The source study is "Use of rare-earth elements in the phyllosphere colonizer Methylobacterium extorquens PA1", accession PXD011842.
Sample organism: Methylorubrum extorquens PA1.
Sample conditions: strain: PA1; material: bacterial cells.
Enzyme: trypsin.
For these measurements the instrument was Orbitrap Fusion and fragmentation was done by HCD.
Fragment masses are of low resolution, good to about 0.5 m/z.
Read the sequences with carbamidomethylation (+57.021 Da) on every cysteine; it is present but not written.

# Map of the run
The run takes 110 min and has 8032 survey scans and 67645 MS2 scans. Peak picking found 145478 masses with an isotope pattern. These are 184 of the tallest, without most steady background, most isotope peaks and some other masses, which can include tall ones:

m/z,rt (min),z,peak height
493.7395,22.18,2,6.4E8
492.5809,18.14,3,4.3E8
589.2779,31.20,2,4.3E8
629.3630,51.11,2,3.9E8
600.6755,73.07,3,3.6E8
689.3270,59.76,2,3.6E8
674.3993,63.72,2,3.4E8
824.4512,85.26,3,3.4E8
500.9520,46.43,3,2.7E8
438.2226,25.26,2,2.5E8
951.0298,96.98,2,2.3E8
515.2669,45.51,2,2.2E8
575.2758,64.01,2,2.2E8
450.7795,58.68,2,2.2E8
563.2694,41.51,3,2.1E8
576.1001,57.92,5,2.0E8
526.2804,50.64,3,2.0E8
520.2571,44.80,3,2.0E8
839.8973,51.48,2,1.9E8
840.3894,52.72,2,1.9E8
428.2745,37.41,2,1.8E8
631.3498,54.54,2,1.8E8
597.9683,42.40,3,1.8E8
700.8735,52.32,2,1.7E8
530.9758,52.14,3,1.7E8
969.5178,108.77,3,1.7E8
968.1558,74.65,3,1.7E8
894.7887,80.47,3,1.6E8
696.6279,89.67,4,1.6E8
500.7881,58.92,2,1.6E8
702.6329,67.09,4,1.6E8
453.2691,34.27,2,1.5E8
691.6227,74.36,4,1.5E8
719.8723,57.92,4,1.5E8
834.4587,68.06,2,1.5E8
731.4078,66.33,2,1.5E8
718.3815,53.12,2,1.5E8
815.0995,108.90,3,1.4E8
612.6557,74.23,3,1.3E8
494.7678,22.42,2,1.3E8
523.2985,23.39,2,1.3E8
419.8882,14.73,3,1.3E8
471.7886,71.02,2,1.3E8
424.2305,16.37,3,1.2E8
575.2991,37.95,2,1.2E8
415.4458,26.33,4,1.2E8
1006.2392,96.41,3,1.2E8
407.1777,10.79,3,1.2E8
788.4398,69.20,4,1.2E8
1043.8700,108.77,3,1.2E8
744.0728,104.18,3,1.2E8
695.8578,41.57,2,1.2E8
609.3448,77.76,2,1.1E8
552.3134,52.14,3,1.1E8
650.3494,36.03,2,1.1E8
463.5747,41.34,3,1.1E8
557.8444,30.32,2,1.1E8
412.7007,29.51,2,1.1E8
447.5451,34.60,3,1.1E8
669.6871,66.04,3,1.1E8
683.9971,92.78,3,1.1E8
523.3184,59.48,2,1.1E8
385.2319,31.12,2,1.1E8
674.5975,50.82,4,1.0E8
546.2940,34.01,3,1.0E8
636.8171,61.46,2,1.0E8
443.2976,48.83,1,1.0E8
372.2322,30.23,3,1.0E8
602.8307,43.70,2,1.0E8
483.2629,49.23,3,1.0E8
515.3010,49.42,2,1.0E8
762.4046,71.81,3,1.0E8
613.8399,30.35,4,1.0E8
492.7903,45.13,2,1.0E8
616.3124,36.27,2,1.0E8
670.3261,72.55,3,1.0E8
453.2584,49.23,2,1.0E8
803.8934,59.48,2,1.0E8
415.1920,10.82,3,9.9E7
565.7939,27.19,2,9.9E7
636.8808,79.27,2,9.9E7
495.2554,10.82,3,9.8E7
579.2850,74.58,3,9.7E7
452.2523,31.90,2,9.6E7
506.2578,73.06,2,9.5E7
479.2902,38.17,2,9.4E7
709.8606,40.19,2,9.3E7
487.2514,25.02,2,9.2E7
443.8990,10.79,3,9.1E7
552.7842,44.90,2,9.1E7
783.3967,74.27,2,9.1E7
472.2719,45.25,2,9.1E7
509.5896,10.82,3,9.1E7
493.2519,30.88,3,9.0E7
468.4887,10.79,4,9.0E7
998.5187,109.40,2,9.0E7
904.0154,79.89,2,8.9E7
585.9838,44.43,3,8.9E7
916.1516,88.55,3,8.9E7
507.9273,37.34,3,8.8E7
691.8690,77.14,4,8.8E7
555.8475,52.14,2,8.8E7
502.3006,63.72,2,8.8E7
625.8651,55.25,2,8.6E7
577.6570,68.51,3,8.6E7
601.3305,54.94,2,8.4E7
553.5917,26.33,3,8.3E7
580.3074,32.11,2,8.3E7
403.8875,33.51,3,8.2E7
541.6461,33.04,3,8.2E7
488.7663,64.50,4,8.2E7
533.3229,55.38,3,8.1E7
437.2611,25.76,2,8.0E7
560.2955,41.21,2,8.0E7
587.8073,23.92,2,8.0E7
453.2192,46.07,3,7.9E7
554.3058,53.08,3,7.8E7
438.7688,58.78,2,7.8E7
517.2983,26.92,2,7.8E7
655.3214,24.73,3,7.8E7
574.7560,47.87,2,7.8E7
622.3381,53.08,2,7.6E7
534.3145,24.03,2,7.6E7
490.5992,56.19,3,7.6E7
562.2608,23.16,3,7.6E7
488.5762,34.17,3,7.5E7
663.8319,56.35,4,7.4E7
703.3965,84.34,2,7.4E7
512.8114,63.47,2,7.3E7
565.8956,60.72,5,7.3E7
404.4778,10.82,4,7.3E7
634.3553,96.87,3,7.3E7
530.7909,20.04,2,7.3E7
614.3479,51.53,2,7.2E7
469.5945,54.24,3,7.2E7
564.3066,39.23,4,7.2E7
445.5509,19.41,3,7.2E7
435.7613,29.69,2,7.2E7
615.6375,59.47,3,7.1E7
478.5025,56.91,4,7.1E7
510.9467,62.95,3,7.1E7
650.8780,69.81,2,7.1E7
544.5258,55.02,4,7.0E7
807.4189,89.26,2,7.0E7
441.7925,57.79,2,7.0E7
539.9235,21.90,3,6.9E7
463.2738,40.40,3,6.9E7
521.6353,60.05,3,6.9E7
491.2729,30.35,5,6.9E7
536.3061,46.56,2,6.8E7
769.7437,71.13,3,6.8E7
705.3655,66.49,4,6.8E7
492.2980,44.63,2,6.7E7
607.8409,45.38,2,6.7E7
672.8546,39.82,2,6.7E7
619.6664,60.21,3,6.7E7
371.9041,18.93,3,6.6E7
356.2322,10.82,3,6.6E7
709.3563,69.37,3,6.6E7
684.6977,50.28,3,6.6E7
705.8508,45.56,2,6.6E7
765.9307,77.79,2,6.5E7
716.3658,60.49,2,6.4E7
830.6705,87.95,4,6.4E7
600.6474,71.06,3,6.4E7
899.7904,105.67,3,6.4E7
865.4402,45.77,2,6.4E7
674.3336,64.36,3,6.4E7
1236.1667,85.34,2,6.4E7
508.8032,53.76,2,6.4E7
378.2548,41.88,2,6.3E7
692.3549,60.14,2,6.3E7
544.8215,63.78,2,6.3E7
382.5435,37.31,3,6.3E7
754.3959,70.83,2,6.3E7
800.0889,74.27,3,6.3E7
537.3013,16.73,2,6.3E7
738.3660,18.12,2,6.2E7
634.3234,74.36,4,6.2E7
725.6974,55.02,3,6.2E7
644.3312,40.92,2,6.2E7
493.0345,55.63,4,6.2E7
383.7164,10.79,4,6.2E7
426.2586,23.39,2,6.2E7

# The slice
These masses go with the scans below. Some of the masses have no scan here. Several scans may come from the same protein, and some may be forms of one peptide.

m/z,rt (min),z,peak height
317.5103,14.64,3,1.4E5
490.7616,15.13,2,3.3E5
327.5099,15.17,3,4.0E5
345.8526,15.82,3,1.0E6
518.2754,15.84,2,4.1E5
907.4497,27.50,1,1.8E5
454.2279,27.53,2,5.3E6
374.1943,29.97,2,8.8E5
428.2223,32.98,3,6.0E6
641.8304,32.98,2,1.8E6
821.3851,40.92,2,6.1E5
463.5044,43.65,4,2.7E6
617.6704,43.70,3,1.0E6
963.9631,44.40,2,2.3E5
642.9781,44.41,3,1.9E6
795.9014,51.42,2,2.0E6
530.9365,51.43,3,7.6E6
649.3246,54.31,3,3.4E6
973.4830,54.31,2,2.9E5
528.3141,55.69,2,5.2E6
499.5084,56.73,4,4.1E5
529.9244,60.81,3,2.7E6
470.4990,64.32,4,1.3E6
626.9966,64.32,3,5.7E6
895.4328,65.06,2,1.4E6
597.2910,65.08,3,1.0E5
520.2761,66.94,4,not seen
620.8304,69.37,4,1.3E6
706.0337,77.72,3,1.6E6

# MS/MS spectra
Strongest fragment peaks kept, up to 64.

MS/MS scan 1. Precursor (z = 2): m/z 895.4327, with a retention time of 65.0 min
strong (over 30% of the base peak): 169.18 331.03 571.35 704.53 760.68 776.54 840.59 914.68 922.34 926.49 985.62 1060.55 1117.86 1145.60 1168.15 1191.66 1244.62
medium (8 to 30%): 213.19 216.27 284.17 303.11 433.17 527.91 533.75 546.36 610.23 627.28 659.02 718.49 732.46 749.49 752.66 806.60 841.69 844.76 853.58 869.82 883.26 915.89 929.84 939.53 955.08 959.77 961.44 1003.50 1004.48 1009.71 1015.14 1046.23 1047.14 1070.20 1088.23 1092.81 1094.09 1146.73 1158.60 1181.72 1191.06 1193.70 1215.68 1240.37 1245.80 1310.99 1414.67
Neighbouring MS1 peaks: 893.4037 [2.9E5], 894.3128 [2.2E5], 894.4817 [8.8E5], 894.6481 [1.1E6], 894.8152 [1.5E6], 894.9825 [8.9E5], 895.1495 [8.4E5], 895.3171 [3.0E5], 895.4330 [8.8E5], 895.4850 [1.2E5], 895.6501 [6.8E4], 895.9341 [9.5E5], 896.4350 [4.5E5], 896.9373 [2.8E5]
Possible identities:
#1 NTCGIVCAPITLDEAR (prob. 0.99)
Protein: 3,4-dihydroxy-2-butanone 4-phosphate synthase (ribAB, A0A2N9APT2, Methylorubrum extorquens)
Fragment assignments: 216.27 b2, 433.17 b4, 546.36 b5, 627.28 b6-H2O, 704.53 y6, 914.68 y8, 985.62 y9, 1145.60 y10, 1146.73 y10 isotope, 1244.62 y11, 1245.80 y11 isotope, 1414.67 y13

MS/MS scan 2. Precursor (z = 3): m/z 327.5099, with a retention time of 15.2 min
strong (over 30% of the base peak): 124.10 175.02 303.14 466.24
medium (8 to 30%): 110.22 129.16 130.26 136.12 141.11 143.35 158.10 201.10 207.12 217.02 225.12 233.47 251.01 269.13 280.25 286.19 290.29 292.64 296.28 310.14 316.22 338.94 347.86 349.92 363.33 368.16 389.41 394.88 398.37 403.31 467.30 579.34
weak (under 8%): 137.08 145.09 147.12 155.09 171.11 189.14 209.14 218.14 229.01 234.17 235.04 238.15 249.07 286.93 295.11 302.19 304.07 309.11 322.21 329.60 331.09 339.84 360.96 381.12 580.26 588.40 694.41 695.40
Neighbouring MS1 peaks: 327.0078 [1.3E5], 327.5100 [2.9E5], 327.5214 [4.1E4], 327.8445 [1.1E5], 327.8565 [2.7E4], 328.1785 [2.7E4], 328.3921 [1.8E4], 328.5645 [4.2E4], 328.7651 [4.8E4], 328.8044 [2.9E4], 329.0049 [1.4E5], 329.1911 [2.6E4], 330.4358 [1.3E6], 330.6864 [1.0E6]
Possible identities:
#1 NATDLYKR (prob. 0.99)
Protein: DUF305 domain-containing protein (BK022_13360, A0A1S1P4R1, Methylorubrum extorquens)
Fragment assignments: 136.12 immonium Y, 158.10 a2 or y1-NH3, 175.02 y1, 269.13 b3-H2O, 286.19 y2-NH3, 290.29 y4++, 303.14 y2, 347.86 y5++, 394.88 b7-H2O++, 398.37 y6++, 466.24 y3, 467.30 y3 isotope, 579.34 y4, 580.26 y4 isotope, 694.41 y5

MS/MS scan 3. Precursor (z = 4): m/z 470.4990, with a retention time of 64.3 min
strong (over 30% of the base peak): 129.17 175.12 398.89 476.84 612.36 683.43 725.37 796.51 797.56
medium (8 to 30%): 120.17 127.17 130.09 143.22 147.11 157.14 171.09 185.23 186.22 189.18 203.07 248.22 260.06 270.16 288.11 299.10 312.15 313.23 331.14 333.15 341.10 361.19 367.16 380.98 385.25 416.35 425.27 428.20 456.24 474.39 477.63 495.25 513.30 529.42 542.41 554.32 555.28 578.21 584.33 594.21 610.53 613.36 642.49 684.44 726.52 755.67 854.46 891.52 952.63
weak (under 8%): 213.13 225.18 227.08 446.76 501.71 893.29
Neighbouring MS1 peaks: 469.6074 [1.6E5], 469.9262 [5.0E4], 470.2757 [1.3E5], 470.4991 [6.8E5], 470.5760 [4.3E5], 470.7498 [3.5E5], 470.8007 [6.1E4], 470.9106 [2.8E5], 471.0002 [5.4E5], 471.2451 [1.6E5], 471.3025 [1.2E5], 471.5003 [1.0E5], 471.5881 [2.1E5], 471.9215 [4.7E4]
Possible identities:
#1 KPDGDVLAMGVIEEIHR (prob. 0.99)
Protein: Fructose-1,6-bisphosphate aldolase (fba, A0A1S1NYK5, Methylorubrum extorquens)
Fragment assignments: 175.12 y1, 213.13 y3++, 312.15 y2, 398.89 b8++, 425.27 y3, 476.84 y8++, 495.25 b5-H2O, 513.30 b5, 542.41 y9++ or b11++, 554.32 y4, 555.28 y4 isotope, 578.21 y10++, 584.33 a6 or y16+++, 612.36 b6, 613.36 b6 isotope, 683.43 y5, 684.44 y5 isotope, 725.37 b7, 726.52 b7 isotope, 796.51 y6 or b8, 952.63 y8

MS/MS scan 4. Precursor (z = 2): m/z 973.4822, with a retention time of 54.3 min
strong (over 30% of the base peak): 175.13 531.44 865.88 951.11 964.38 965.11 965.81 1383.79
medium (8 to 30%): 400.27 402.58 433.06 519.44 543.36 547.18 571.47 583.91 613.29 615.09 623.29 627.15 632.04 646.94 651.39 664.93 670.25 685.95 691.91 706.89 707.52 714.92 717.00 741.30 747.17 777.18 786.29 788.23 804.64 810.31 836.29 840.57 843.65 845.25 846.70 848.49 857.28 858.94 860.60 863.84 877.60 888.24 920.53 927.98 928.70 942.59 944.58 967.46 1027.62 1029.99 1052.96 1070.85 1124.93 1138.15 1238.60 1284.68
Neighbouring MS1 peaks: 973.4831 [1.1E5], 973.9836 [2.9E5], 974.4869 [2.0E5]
Against scan 1, the neutral mass is about 156.10 Da heavier. Recurring here: that scan's b4. Shifted by that mass: scan 1's y6 to 860.60 (y7 here), y8 to 1070.85 (y9 here).
Possible identities:
#1 NTCGIVCAPITLDEARR (prob. 0.99)
Protein: 3,4-dihydroxy-2-butanone 4-phosphate synthase (ribAB, A0A2N9APT2, Methylorubrum extorquens)
Fragment assignments: 175.13 y1, 402.58 y3, 433.06 b4, 531.44 y4, 571.47 y10++, 786.29 y14++, 860.60 y7, 865.88 y15++, 964.38 precursor-H2O++, 1070.85 y9, 1284.68 y11-NH3, 1383.79 y12-NH3

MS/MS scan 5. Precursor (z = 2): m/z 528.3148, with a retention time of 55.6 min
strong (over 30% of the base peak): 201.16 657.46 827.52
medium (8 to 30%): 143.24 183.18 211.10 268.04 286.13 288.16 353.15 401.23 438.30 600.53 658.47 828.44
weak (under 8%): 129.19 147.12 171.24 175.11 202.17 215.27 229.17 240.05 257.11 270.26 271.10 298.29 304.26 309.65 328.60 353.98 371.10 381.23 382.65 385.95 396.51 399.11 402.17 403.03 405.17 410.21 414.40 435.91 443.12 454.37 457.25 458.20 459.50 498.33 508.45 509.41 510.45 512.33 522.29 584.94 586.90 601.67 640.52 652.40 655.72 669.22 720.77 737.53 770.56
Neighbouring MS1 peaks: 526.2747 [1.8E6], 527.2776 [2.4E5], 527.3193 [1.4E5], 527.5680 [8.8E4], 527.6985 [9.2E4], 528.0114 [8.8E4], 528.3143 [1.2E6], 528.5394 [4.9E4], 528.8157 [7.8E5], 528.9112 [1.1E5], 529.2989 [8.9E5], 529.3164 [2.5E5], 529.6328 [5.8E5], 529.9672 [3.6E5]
Possible identities:
#1 EVGLGAQILR (prob. 0.99)
Protein: 3,4-dihydroxy-2-butanone 4-phosphate synthase (ribAB, A0A2N9APT2, Methylorubrum extorquens)
Fragment assignments: 175.11 y1, 201.16 a2, 211.10 b2-H2O, 229.17 b2, 268.04 b3-H2O, 270.26 y2-H2O, 286.13 b3, 288.16 y2, 381.23 b4-H2O, 401.23 y3, 402.17 y3 isotope, 438.30 b5-H2O, 512.33 y4-NH3, 600.53 y5, 601.67 y5 isotope, 657.46 y6, 658.47 y6 isotope, 770.56 y7, 827.52 y8, 828.44 y8 isotope

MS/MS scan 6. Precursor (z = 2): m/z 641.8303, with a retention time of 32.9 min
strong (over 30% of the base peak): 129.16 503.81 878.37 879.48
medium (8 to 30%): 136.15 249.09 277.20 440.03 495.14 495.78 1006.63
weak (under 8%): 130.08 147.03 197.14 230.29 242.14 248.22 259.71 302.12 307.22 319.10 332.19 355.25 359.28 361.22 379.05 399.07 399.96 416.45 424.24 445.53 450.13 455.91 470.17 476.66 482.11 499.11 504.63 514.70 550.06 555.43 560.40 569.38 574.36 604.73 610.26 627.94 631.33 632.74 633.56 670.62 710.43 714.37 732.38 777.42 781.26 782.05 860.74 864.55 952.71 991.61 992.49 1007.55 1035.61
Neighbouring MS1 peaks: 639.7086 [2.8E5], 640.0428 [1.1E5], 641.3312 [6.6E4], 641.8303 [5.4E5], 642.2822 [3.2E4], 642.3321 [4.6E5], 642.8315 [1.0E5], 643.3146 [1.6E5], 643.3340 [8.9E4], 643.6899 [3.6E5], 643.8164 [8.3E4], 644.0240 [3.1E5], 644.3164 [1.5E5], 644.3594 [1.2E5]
Possible identities:
#1 YLKPAMEAMTK (prob. 0.99)
Protein: Fructose-1,6-bisphosphate aldolase (fba, A0A1S1NYK5, Methylorubrum extorquens)
Fragment assignments: 129.16 y1-H2O, 147.03 y1, 248.22 y2, 249.09 a2, 277.20 b2, 361.22 y3-H2O, 440.03 y8++, 450.13 y4, 495.14 y9-H2O++, 503.81 y9++, 555.43 b5-H2O, 710.43 y6, 781.26 y7, 878.37 y8, 879.48 y8 isotope, 1006.63 y9, 1035.61 b9

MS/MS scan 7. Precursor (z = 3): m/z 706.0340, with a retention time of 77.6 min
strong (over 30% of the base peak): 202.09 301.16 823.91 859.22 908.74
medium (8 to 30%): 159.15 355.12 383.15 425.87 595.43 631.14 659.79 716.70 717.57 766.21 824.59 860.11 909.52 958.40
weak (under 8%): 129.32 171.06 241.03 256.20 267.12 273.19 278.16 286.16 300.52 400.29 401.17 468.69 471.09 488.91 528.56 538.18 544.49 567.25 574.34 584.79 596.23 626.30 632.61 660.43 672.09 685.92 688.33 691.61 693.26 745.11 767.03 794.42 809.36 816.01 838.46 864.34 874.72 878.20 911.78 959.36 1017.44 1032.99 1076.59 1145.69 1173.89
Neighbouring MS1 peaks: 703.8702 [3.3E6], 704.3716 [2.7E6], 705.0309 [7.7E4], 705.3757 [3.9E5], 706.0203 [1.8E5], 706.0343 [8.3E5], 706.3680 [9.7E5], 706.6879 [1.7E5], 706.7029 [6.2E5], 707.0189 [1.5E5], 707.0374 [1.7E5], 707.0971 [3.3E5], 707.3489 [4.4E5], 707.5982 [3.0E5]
Possible identities:
#1 SNVVADVIEGGGQIESVMRR (prob. 0.99)
Protein: 3,4-dihydroxy-2-butanone 4-phosphate synthase (ribAB, A0A2N9APT2, Methylorubrum extorquens)
Fragment assignments: 202.09 b2, 273.19 a3, 301.16 b3, 383.15 b4-NH3, 400.29 b4, 595.43 y11++, 659.79 y12++, 716.70 y13++, 766.21 y14++, 823.91 y15++, 859.22 y16++, 908.74 y17++, 958.40 y18++

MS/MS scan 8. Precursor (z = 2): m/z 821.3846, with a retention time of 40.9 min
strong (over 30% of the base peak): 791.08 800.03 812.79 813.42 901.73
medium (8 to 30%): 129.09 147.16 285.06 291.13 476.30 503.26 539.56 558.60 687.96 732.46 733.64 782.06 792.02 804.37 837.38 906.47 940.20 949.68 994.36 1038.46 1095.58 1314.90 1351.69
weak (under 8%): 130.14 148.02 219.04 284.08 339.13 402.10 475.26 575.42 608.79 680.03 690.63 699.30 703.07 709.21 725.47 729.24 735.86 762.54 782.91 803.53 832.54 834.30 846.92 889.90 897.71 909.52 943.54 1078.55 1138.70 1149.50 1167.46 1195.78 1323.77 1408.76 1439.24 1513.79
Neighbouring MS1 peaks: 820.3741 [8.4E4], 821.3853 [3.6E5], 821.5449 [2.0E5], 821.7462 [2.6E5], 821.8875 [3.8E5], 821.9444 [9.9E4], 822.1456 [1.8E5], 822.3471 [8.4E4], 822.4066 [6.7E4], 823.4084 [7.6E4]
Possible identities:
#1 [Carbamyl]-QRFEEFNTAGQGSK (prob. 0.80)
Protein: Fructose-1,6-bisphosphate aldolase (fba, A0A1S1NYK5, Methylorubrum extorquens), if the peptide is right
Fragment assignments: 129.09 y1-H2O, 147.16 y1, 291.13 y3, 475.26 b3, 476.30 y5, 735.86 y13++, 762.54 y8, 812.79 precursor-H2O++, 909.52 y9, 994.36 b7, 1038.46 y10, 1078.55 b8-NH3, 1095.58 b8, 1167.46 y11, 1314.90 y12, 1323.77 a11, 1351.69 b11, 1408.76 b12

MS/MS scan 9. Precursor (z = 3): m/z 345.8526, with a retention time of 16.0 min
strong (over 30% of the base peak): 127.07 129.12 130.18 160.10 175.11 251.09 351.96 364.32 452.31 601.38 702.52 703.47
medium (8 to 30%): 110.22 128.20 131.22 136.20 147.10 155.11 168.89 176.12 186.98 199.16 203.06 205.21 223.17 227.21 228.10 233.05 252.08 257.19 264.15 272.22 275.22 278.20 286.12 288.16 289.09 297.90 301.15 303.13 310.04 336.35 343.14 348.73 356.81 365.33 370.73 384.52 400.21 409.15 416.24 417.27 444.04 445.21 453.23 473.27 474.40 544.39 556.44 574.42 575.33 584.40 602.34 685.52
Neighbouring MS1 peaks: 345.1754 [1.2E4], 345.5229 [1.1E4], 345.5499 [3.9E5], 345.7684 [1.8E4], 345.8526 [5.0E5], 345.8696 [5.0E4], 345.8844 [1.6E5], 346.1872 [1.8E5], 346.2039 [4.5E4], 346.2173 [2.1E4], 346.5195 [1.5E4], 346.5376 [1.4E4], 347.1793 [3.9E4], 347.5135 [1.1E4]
Possible identities:
#1 MAMTGQIRK (prob. 0.99)
Protein: Fructose-1,6-bisphosphate aldolase (fba, A0A1S1NYK5, Methylorubrum extorquens)
Fragment assignments: 129.12 y1-H2O, 147.10 y1, 175.11 a2, 203.06 b2, 301.15 y5++, 303.13 y2, 351.96 y6++, 416.24 y3, 445.21 b8++, 544.39 y4, 601.38 y5, 602.34 y5 isotope, 702.52 y6

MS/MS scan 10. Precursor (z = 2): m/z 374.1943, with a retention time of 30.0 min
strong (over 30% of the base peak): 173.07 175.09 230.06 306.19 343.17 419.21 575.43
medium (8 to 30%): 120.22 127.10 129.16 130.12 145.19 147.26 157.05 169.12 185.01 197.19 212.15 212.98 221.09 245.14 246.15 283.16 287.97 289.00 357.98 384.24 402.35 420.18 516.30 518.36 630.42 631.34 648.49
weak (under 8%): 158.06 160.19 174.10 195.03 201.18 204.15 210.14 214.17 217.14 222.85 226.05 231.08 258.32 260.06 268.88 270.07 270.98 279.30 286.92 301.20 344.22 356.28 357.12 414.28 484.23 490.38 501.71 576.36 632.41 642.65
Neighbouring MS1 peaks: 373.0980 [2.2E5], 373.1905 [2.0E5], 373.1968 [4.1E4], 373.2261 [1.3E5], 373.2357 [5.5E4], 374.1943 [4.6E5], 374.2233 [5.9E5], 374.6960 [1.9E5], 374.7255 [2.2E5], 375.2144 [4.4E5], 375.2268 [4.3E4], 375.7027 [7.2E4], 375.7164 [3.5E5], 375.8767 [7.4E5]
Possible identities:
#1 DGGVLMR (prob. 0.99)
Protein: 3,4-dihydroxy-2-butanone 4-phosphate synthase (ribAB, A0A2N9APT2, Methylorubrum extorquens)
Fragment assignments: 157.05 y1-H2O, 173.07 b2, 175.09 y1, 212.15 b3-H2O, 230.06 b3, 301.20 a4, 306.19 y2, 414.28 a5, 419.21 y3, 420.18 y3 isotope, 518.36 y4, 575.43 y5, 576.36 y5 isotope

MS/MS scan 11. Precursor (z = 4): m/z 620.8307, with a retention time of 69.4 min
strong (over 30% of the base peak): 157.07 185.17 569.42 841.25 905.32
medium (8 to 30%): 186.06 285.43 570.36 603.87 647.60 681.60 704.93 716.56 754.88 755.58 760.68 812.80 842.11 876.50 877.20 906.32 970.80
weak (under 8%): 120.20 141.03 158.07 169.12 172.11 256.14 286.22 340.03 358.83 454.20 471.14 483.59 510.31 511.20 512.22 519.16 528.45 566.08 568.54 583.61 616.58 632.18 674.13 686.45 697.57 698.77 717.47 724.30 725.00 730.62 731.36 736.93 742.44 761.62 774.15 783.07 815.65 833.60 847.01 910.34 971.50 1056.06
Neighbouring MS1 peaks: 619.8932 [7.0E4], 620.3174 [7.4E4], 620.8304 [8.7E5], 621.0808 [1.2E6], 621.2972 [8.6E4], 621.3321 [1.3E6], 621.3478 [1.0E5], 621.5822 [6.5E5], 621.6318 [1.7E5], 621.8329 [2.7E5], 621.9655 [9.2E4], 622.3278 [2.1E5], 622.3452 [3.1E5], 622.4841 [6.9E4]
Possible identities:
#1 ALANGNMGAGDFVRPGHVFPLIAR (prob. 0.99)
Protein: 3,4-dihydroxy-2-butanone 4-phosphate synthase (ribAB, A0A2N9APT2, Methylorubrum extorquens)
Fragment assignments: 120.20 immonium F, 157.07 a2 or y1-H2O, 185.17 b2, 256.14 b3, 285.43 y5++, 569.42 y5, 570.36 y5 isotope, 603.87 y17+++, 647.60 y18+++, 681.60 y12++, 716.56 y6, 754.88 y13++, 812.80 y14++, 815.65 y7, 833.60 b17++, 841.25 y15++, 876.50 y16++, 905.32 y17++, 970.80 y18++, 1056.06 y20++

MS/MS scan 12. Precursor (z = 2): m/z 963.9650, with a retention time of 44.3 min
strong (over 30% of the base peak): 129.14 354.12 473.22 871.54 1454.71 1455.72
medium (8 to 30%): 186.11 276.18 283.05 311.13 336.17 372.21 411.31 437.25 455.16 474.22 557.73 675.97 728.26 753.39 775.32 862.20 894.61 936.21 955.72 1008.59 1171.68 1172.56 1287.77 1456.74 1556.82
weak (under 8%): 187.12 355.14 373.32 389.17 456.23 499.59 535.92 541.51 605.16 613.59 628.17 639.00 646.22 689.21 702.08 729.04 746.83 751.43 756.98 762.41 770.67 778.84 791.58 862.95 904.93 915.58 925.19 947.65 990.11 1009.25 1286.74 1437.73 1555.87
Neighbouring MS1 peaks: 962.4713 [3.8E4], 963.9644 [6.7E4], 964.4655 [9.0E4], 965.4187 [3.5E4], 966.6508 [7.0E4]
Possible identities:
#1 ADGKTPADYNYNVEITR (prob. 0.99)
Protein: Fructose-1,6-bisphosphate aldolase (fba, A0A1S1NYK5, Methylorubrum extorquens)
Fragment assignments: 187.12 b2, 276.18 y2, 354.12 b4-H2O, 372.21 b4, 373.32 b4 isotope, 389.17 y3, 455.16 b5-H2O, 473.22 b5, 894.61 y7, 1008.59 y8, 1171.68 y9, 1286.74 y10, 1437.73 y12-NH3, 1454.71 y12, 1555.87 y13

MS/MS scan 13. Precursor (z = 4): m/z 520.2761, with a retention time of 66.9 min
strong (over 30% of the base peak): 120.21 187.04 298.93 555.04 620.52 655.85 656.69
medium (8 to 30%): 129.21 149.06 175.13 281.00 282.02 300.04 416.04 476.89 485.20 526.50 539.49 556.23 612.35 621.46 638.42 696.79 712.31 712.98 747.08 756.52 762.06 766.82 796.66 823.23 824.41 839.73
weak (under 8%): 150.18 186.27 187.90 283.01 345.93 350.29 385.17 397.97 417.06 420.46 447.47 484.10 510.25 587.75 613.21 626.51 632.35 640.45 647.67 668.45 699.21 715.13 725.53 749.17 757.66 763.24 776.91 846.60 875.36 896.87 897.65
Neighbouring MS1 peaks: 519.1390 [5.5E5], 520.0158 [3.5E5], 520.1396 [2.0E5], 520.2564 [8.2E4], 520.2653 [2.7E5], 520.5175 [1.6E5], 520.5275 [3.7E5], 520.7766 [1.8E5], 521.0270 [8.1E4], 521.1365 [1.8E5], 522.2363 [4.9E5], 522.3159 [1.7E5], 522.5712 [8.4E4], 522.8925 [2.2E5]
Possible identities:
#1 [Carbamyl]-KPDGDVLAMGVIEEIHRR (prob. 0.35)
#2 K[Carbamyl]PDGDVLAMGVIEEIHRR (prob. 0.25)
Protein: Fructose-1,6-bisphosphate aldolase (fba, A0A1S1NYK5, Methylorubrum extorquens), if the peptide is right
Fragment assignments, taking the likeliest candidate: 175.13 y1, 476.89 y7++ or b9-H2O++, 526.50 y8++, 555.04 y9++, 620.52 y10++ or b12++, 638.42 b6-NH3, 655.85 y11++, 762.06 y13++

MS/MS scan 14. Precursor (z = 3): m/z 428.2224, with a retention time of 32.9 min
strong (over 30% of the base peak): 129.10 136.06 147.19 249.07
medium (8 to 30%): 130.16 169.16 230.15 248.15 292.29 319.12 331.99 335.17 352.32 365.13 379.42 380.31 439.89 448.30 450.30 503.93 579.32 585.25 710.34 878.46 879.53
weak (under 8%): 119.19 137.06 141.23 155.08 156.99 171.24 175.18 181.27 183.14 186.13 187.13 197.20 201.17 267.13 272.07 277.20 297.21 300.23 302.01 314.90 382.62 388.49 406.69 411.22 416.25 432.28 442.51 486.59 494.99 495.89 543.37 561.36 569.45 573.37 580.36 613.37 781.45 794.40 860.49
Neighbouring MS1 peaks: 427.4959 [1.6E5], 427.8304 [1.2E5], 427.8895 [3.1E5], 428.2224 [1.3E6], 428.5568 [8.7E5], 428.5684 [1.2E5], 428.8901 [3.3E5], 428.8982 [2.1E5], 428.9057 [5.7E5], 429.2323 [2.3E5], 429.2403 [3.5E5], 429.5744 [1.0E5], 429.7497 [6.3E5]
Same neutral mass as scan 6, in a different charge state and at about the same time. Shared peaks include scan 6's y1, y2, y4, y6, y7, y8, y8++ and y9++.
Possible identities:
#1 YLKPAMEAMTK (prob. 0.99)
Protein: Fructose-1,6-bisphosphate aldolase (fba, A0A1S1NYK5, Methylorubrum extorquens)
Fragment assignments: 129.10 y1-H2O, 136.06 immonium Y, 147.19 y1, 230.15 y2-H2O, 248.15 y2, 249.07 a2, 277.20 b2, 432.28 y4-H2O, 439.89 y8++, 450.30 y4, 503.93 y9++, 573.37 b5, 579.32 y5, 580.36 y5 isotope, 710.34 y6, 781.45 y7, 860.49 y8-H2O, 878.46 y8, 879.53 y8 isotope

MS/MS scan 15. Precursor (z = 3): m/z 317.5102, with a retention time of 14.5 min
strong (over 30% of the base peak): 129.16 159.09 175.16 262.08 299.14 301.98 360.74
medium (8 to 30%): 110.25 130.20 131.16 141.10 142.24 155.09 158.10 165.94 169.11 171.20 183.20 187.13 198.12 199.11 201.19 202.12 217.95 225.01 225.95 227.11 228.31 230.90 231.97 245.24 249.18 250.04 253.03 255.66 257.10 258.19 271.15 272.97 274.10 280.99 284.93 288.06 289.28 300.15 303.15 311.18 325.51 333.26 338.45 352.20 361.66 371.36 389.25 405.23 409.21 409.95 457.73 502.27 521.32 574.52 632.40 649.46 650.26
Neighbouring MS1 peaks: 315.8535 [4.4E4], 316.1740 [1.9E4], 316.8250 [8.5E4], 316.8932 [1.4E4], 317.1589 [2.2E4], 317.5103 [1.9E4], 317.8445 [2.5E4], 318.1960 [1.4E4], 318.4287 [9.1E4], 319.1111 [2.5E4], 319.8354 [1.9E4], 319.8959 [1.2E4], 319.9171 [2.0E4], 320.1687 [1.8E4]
Possible identities:
#1 SSSTVKVDK (prob. 0.45)
Protein: site-specific DNA-methyltransferase (adenine-specific) (TK0001_5183, A0A2N9AWQ2, Methylorubrum extorquens), if the peptide is right
Fragment assignments: 129.16 y1-H2O, 175.16 b2, 245.24 y4++, 262.08 y2 or b3

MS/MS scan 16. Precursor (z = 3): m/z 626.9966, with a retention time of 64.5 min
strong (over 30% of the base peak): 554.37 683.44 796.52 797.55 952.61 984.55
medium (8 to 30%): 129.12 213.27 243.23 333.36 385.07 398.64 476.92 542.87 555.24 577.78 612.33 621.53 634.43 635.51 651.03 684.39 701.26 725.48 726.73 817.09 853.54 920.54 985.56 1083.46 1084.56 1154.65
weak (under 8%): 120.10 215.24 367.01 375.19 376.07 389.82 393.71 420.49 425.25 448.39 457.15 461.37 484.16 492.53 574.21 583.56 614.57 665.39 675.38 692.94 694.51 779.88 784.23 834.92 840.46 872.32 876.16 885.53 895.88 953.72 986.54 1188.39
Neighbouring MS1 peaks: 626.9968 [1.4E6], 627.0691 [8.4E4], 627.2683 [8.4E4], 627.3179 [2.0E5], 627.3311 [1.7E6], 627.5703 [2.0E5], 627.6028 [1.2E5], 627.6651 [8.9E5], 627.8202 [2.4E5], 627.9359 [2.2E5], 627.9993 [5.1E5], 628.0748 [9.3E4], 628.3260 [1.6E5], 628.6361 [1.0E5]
Same neutral mass as scan 3, at another charge and at about the same time. Recurring here: scan 3's b7, y3, y3++, y4, y5, y8, y8++ and y10++.
Possible identities:
#1 KPDGDVLAMGVIEEIHR (prob. 0.99)
Protein: Fructose-1,6-bisphosphate aldolase (fba, A0A1S1NYK5, Methylorubrum extorquens)
Fragment assignments: 213.27 y3++, 398.64 b8++ or y6++, 425.25 y3, 448.39 y7++, 476.92 y8++, 554.37 y4, 555.24 y4 isotope, 577.78 y10++, 612.33 b6, 634.43 y11++, 665.39 y5-H2O, 683.44 y5, 684.39 y5 isotope, 725.48 b7, 796.52 y6 or b8, 876.16 y16++, 952.61 y8, 953.72 y8 isotope, 984.55 b10, 985.56 b10 isotope, 1154.65 y10

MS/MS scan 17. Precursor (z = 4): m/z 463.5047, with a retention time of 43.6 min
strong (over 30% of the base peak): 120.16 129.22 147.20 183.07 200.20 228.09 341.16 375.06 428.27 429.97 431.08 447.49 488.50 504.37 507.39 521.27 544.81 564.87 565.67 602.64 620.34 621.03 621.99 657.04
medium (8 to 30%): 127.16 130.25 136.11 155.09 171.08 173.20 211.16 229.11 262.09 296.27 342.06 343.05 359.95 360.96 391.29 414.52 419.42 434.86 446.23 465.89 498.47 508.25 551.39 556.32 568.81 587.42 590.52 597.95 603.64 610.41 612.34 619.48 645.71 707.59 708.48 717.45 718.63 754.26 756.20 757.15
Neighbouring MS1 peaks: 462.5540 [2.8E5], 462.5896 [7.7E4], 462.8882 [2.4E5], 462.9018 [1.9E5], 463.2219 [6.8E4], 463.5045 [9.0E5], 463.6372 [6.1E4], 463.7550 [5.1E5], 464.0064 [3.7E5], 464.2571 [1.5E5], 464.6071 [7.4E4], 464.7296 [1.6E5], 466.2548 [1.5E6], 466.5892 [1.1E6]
Possible identities:
#1 LNLPTALDSAHQSKLDK (prob. 0.99)
Protein: DUF305 domain-containing protein (BK022_13360, A0A1S1P4R1, Methylorubrum extorquens)
Fragment assignments: 147.20 y1, 200.20 a2, 228.09 b2, 262.09 y2, 341.16 b3, 375.06 y3, 504.37 y14+++, 507.39 y9++, 564.87 y10++, 610.41 b6, 657.04 y12++, 707.59 y13++, 756.20 y14++

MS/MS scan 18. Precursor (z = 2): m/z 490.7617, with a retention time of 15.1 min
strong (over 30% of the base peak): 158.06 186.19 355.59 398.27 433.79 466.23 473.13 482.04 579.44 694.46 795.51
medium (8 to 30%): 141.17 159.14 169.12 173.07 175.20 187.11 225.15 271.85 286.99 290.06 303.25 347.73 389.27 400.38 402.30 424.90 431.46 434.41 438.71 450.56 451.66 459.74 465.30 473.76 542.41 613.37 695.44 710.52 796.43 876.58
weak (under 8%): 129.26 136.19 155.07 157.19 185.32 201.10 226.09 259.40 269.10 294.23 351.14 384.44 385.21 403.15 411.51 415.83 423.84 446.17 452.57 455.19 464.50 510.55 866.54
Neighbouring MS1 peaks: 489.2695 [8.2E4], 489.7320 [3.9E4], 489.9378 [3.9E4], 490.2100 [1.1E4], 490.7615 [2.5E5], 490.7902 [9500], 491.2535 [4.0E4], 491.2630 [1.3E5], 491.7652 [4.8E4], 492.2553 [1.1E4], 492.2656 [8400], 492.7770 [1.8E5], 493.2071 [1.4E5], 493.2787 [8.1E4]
The same neutral mass as scan 2, at another charge and at about the same time. Recurring here: scan 2's y1, y2, y3, y4, y5, y5++ and y6++.
Possible identities:
#1 NATDLYKR (prob. 0.99)
Protein: DUF305 domain-containing protein (BK022_13360, A0A1S1P4R1, Methylorubrum extorquens)
Fragment assignments: 136.19 immonium Y, 157.19 y1-H2O, 158.06 a2, 169.12 b2-NH3, 175.20 y1, 186.19 b2, 269.10 b3-H2O, 303.25 y2, 347.73 y5++, 385.21 b4-NH3, 398.27 y6++, 402.30 b4, 433.79 y7++, 466.23 y3, 482.04 precursor-H2O++, 579.44 y4, 694.46 y5, 695.44 y5 isotope, 795.51 y6, 796.43 y6 isotope, 866.54 y7

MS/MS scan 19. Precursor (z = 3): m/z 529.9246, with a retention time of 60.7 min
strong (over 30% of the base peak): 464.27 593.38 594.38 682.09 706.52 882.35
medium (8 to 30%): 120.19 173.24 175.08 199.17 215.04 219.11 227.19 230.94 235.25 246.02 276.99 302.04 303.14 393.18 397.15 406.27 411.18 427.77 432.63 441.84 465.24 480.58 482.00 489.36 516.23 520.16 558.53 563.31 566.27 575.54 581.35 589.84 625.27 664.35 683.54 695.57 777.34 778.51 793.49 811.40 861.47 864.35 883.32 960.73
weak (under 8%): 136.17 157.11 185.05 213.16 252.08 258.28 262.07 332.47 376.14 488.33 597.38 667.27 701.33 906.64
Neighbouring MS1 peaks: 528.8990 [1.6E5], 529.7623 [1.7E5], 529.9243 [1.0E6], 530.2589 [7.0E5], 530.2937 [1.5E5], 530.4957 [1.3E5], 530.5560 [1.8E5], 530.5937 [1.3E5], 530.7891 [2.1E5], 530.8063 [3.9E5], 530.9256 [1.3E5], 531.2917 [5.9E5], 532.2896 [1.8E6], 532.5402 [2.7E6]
Possible identities:
#1 PHCSVTEAIEAFAR (prob. 0.99)
Protein: 3,4-dihydroxy-2-butanone 4-phosphate synthase (ribAB, A0A2N9APT2, Methylorubrum extorquens)
Fragment assignments: 120.19 immonium F, 157.11 y1-H2O, 175.08 y1, 235.25 b2, 246.02 y2, 376.14 y3-NH3, 393.18 y3, 406.27 b7++, 441.84 b8++, 464.27 y4, 465.24 y4 isotope, 482.00 b4, 489.36 b9-H2O++, 581.35 b5, 593.38 y5, 594.38 y5 isotope, 597.38 y11++, 664.35 b6-H2O, 682.09 b6, 706.52 y6, 777.34 y7, 778.51 y7 isotope, 811.40 b7, 882.35 b8, 883.32 b8 isotope, 906.64 y8

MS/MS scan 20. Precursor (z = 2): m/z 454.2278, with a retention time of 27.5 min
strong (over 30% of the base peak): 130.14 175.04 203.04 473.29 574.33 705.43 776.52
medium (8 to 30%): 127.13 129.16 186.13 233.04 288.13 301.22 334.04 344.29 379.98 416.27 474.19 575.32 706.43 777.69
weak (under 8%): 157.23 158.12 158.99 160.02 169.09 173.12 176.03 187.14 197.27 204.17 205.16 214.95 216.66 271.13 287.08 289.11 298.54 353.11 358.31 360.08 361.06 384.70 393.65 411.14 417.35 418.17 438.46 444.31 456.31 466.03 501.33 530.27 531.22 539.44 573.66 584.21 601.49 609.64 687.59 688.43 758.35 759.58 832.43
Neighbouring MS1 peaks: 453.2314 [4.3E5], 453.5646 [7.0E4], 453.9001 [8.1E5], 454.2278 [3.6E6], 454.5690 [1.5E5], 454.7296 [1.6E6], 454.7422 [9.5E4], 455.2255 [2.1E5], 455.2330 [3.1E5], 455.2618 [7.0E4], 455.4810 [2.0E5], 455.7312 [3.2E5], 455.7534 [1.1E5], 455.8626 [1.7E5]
Against scan 9, this peptide measures about 128.09 Da lighter. Shared peaks include that scan's b2. Shifted by that mass: that scan's y3 to 288.13 (y2 here), y4 to 416.27 (y3 here), y5 to 473.29 (y4 here), y6 to 574.33 (y5 here).
Possible identities:
#1 MAMTGQIR (prob. 0.99)
Protein: Fructose-1,6-bisphosphate aldolase (fba, A0A1S1NYK5, Methylorubrum extorquens)
Fragment assignments: 158.12 y1-NH3, 175.04 y1 or a2, 203.04 b2, 271.13 y2-NH3, 288.13 y2, 334.04 b3, 344.29 y6-H2O++, 379.98 y7-H2O++, 416.27 y3, 456.31 y4-NH3, 473.29 y4, 574.33 y5, 575.32 y5 isotope, 705.43 y6, 706.43 y6 isotope, 758.35 y7-H2O, 776.52 y7, 777.69 y7 isotope

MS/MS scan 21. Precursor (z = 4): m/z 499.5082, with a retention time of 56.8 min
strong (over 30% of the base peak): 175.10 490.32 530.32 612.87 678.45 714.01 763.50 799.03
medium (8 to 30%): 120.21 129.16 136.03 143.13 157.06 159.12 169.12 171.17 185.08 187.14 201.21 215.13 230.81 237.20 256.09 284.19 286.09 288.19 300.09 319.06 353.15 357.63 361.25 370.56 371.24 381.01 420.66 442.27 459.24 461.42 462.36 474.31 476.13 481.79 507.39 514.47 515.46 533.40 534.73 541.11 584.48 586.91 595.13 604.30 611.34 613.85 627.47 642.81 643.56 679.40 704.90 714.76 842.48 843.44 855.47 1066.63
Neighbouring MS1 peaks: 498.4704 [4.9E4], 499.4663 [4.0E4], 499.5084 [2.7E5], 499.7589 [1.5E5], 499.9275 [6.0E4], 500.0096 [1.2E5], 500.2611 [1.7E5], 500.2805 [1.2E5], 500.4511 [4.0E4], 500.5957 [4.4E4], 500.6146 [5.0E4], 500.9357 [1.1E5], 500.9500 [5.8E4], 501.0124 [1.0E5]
Possible identities:
#1 VDALAVAMGTSHGAYKFTR (prob. 0.99)
Protein: Fructose-1,6-bisphosphate aldolase (fba, A0A1S1NYK5, Methylorubrum extorquens)
Fragment assignments: 120.21 immonium F, 136.03 immonium Y, 175.10 y1, 187.14 a2, 215.13 b2, 286.09 b3, 371.24 a4, 442.27 a5, 490.32 y8++, 584.48 y10++, 612.87 y11++, 678.45 y12++, 714.01 y13++, 763.50 y14++, 799.03 y15++, 842.48 y7, 843.44 y7 isotope, 855.47 y16++, 1066.63 y9

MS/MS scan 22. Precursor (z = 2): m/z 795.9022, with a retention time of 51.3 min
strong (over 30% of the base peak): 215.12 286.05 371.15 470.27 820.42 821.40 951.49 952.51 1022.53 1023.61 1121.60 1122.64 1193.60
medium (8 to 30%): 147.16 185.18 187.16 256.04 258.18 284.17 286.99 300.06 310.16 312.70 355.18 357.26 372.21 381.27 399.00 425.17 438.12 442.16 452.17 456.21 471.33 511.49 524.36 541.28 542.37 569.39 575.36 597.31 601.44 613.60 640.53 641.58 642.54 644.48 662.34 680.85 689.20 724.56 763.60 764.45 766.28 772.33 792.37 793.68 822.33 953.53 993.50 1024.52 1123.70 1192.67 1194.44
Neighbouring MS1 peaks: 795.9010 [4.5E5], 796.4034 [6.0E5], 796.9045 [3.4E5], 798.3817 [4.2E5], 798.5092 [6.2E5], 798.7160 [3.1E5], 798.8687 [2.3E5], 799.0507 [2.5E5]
Against scan 21, the neutral mass is about 404.21 Da lighter. The peaks in common include scan 21's b2 and b3. Moved by the same mass: that scan's y9 to 662.34 (y6 here).
Possible identities:
#1 VDALAVAMGTSHGAYK (prob. 0.99)
Protein: Fructose-1,6-bisphosphate aldolase (fba, A0A1S1NYK5, Methylorubrum extorquens)
Fragment assignments: 147.16 y1, 187.16 a2, 215.12 b2, 258.18 a3, 286.05 b3, 310.16 y2, 381.27 y3 or b4-H2O, 470.27 b5, 471.33 b5 isotope, 569.39 b6, 575.36 y5, 640.53 b7, 641.58 b7 isotope, 662.34 y6, 820.42 y8, 951.49 y9, 952.51 y9 isotope, 1022.53 y10, 1121.60 y11, 1192.67 y12

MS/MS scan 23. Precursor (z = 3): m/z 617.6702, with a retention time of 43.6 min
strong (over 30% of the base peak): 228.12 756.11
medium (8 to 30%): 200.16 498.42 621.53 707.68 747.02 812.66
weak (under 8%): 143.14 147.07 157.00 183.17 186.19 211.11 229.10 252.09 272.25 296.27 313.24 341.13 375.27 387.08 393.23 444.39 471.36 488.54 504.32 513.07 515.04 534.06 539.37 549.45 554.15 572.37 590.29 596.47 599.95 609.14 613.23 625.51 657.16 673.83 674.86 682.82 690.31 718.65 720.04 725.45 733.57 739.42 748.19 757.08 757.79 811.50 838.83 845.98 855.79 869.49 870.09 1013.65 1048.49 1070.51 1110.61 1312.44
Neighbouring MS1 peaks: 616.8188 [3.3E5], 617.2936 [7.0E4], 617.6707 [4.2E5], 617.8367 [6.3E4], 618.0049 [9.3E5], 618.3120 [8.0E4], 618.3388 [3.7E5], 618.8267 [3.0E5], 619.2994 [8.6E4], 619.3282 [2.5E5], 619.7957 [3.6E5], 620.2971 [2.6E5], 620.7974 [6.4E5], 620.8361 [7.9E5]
Same neutral mass as scan 17, at another charge and at about the same time. The peaks in common include that scan's b2, b3, y1, y3, y13++ and y14++.
Possible identities:
#1 LNLPTALDSAHQSKLDK (prob. 0.99)
Protein: DUF305 domain-containing protein (BK022_13360, A0A1S1P4R1, Methylorubrum extorquens)
Fragment assignments: 147.07 y1, 200.16 a2, 211.11 b2-NH3, 228.12 b2, 313.24 a3, 341.13 b3, 375.27 y3, 539.37 b5, 572.37 y5-H2O, 590.29 y5, 621.53 y11++, 674.86 b13++, 707.68 y13++, 747.02 y14-H2O++, 756.11 y14++, 812.66 y15++, 869.49 y16++, 1013.65 y9

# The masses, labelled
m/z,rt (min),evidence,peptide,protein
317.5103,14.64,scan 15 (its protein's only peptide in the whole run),SSSTVKVDK (only a guess),"site-specific DNA-methyltransferase (adenine-specific) (A0A2N9AWQ2), if the peptide is right (rests on one peptide)"
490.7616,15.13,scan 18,NATDLYKR,DUF305 domain-containing protein (A0A1S1P4R1)
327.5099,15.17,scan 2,NATDLYKR,DUF305 domain-containing protein (A0A1S1P4R1)
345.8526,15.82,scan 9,MAMTGQIRK,fba
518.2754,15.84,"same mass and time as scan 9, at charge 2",MAMTGQIRK,fba
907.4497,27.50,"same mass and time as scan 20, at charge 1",MAMTGQIR,fba
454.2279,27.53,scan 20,MAMTGQIR,fba
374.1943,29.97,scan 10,DGGVLMR,ribAB
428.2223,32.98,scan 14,YLKPAMEAMTK,fba
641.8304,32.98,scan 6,YLKPAMEAMTK,fba
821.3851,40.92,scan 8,[Carbamyl]-QRFEEFNTAGQGSK (uncertain),"fba, if the peptide is right"
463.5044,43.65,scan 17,LNLPTALDSAHQSKLDK,DUF305 domain-containing protein (A0A1S1P4R1)
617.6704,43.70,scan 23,LNLPTALDSAHQSKLDK,DUF305 domain-containing protein (A0A1S1P4R1)
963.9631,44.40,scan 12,ADGKTPADYNYNVEITR,fba
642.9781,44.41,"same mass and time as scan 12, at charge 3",ADGKTPADYNYNVEITR,fba
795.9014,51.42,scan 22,VDALAVAMGTSHGAYK,fba
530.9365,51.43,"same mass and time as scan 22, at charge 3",VDALAVAMGTSHGAYK,fba
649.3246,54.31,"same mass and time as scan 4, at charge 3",NTCGIVCAPITLDEARR,ribAB
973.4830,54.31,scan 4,NTCGIVCAPITLDEARR,ribAB
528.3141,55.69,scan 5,EVGLGAQILR,ribAB
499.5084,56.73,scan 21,VDALAVAMGTSHGAYKFTR,fba
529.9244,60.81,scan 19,PHCSVTEAIEAFAR,ribAB
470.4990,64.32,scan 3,KPDGDVLAMGVIEEIHR,fba
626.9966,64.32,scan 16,KPDGDVLAMGVIEEIHR,fba
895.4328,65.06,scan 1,NTCGIVCAPITLDEAR,ribAB
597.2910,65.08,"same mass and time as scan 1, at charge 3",NTCGIVCAPITLDEAR,ribAB
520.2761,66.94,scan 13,[Carbamyl]-KPDGDVLAMGVIEEIHRR (only a guess),"fba, if the peptide is right"
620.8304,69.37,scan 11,ALANGNMGAGDFVRPGHVFPLIAR,ribAB
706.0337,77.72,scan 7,SNVVADVIEGGGQIESVMRR,ribAB

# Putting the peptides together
- Scans 1, 4, 5, 7, 10, 11 and 19: 7 peptides of 3,4-dihydroxy-2-butanone 4-phosphate synthase (ribAB, A0A2N9APT2, Methylorubrum extorquens). These scans cover residues 23-36, 72-88, 131-161, 277-296 and 336-345 of its 380 residues.
- Scans 2, 17, 18 and 23: 2 peptides of DUF305 domain-containing protein (BK022_13360, A0A1S1P4R1, Methylorubrum extorquens). These scans cover residues 100-116 and 139-146 of its 181 residues.
- Scans 3, 6, 9, 12, 14, 16, 20, 21 and 22: 7 peptides of Fructose-1,6-bisphosphate aldolase (fba, A0A1S1NYK5, Methylorubrum extorquens). These scans cover residues 110-126, 187-222, 282-290 and 304-314 of its 355 residues. Scans 8 and 13 may belong here too.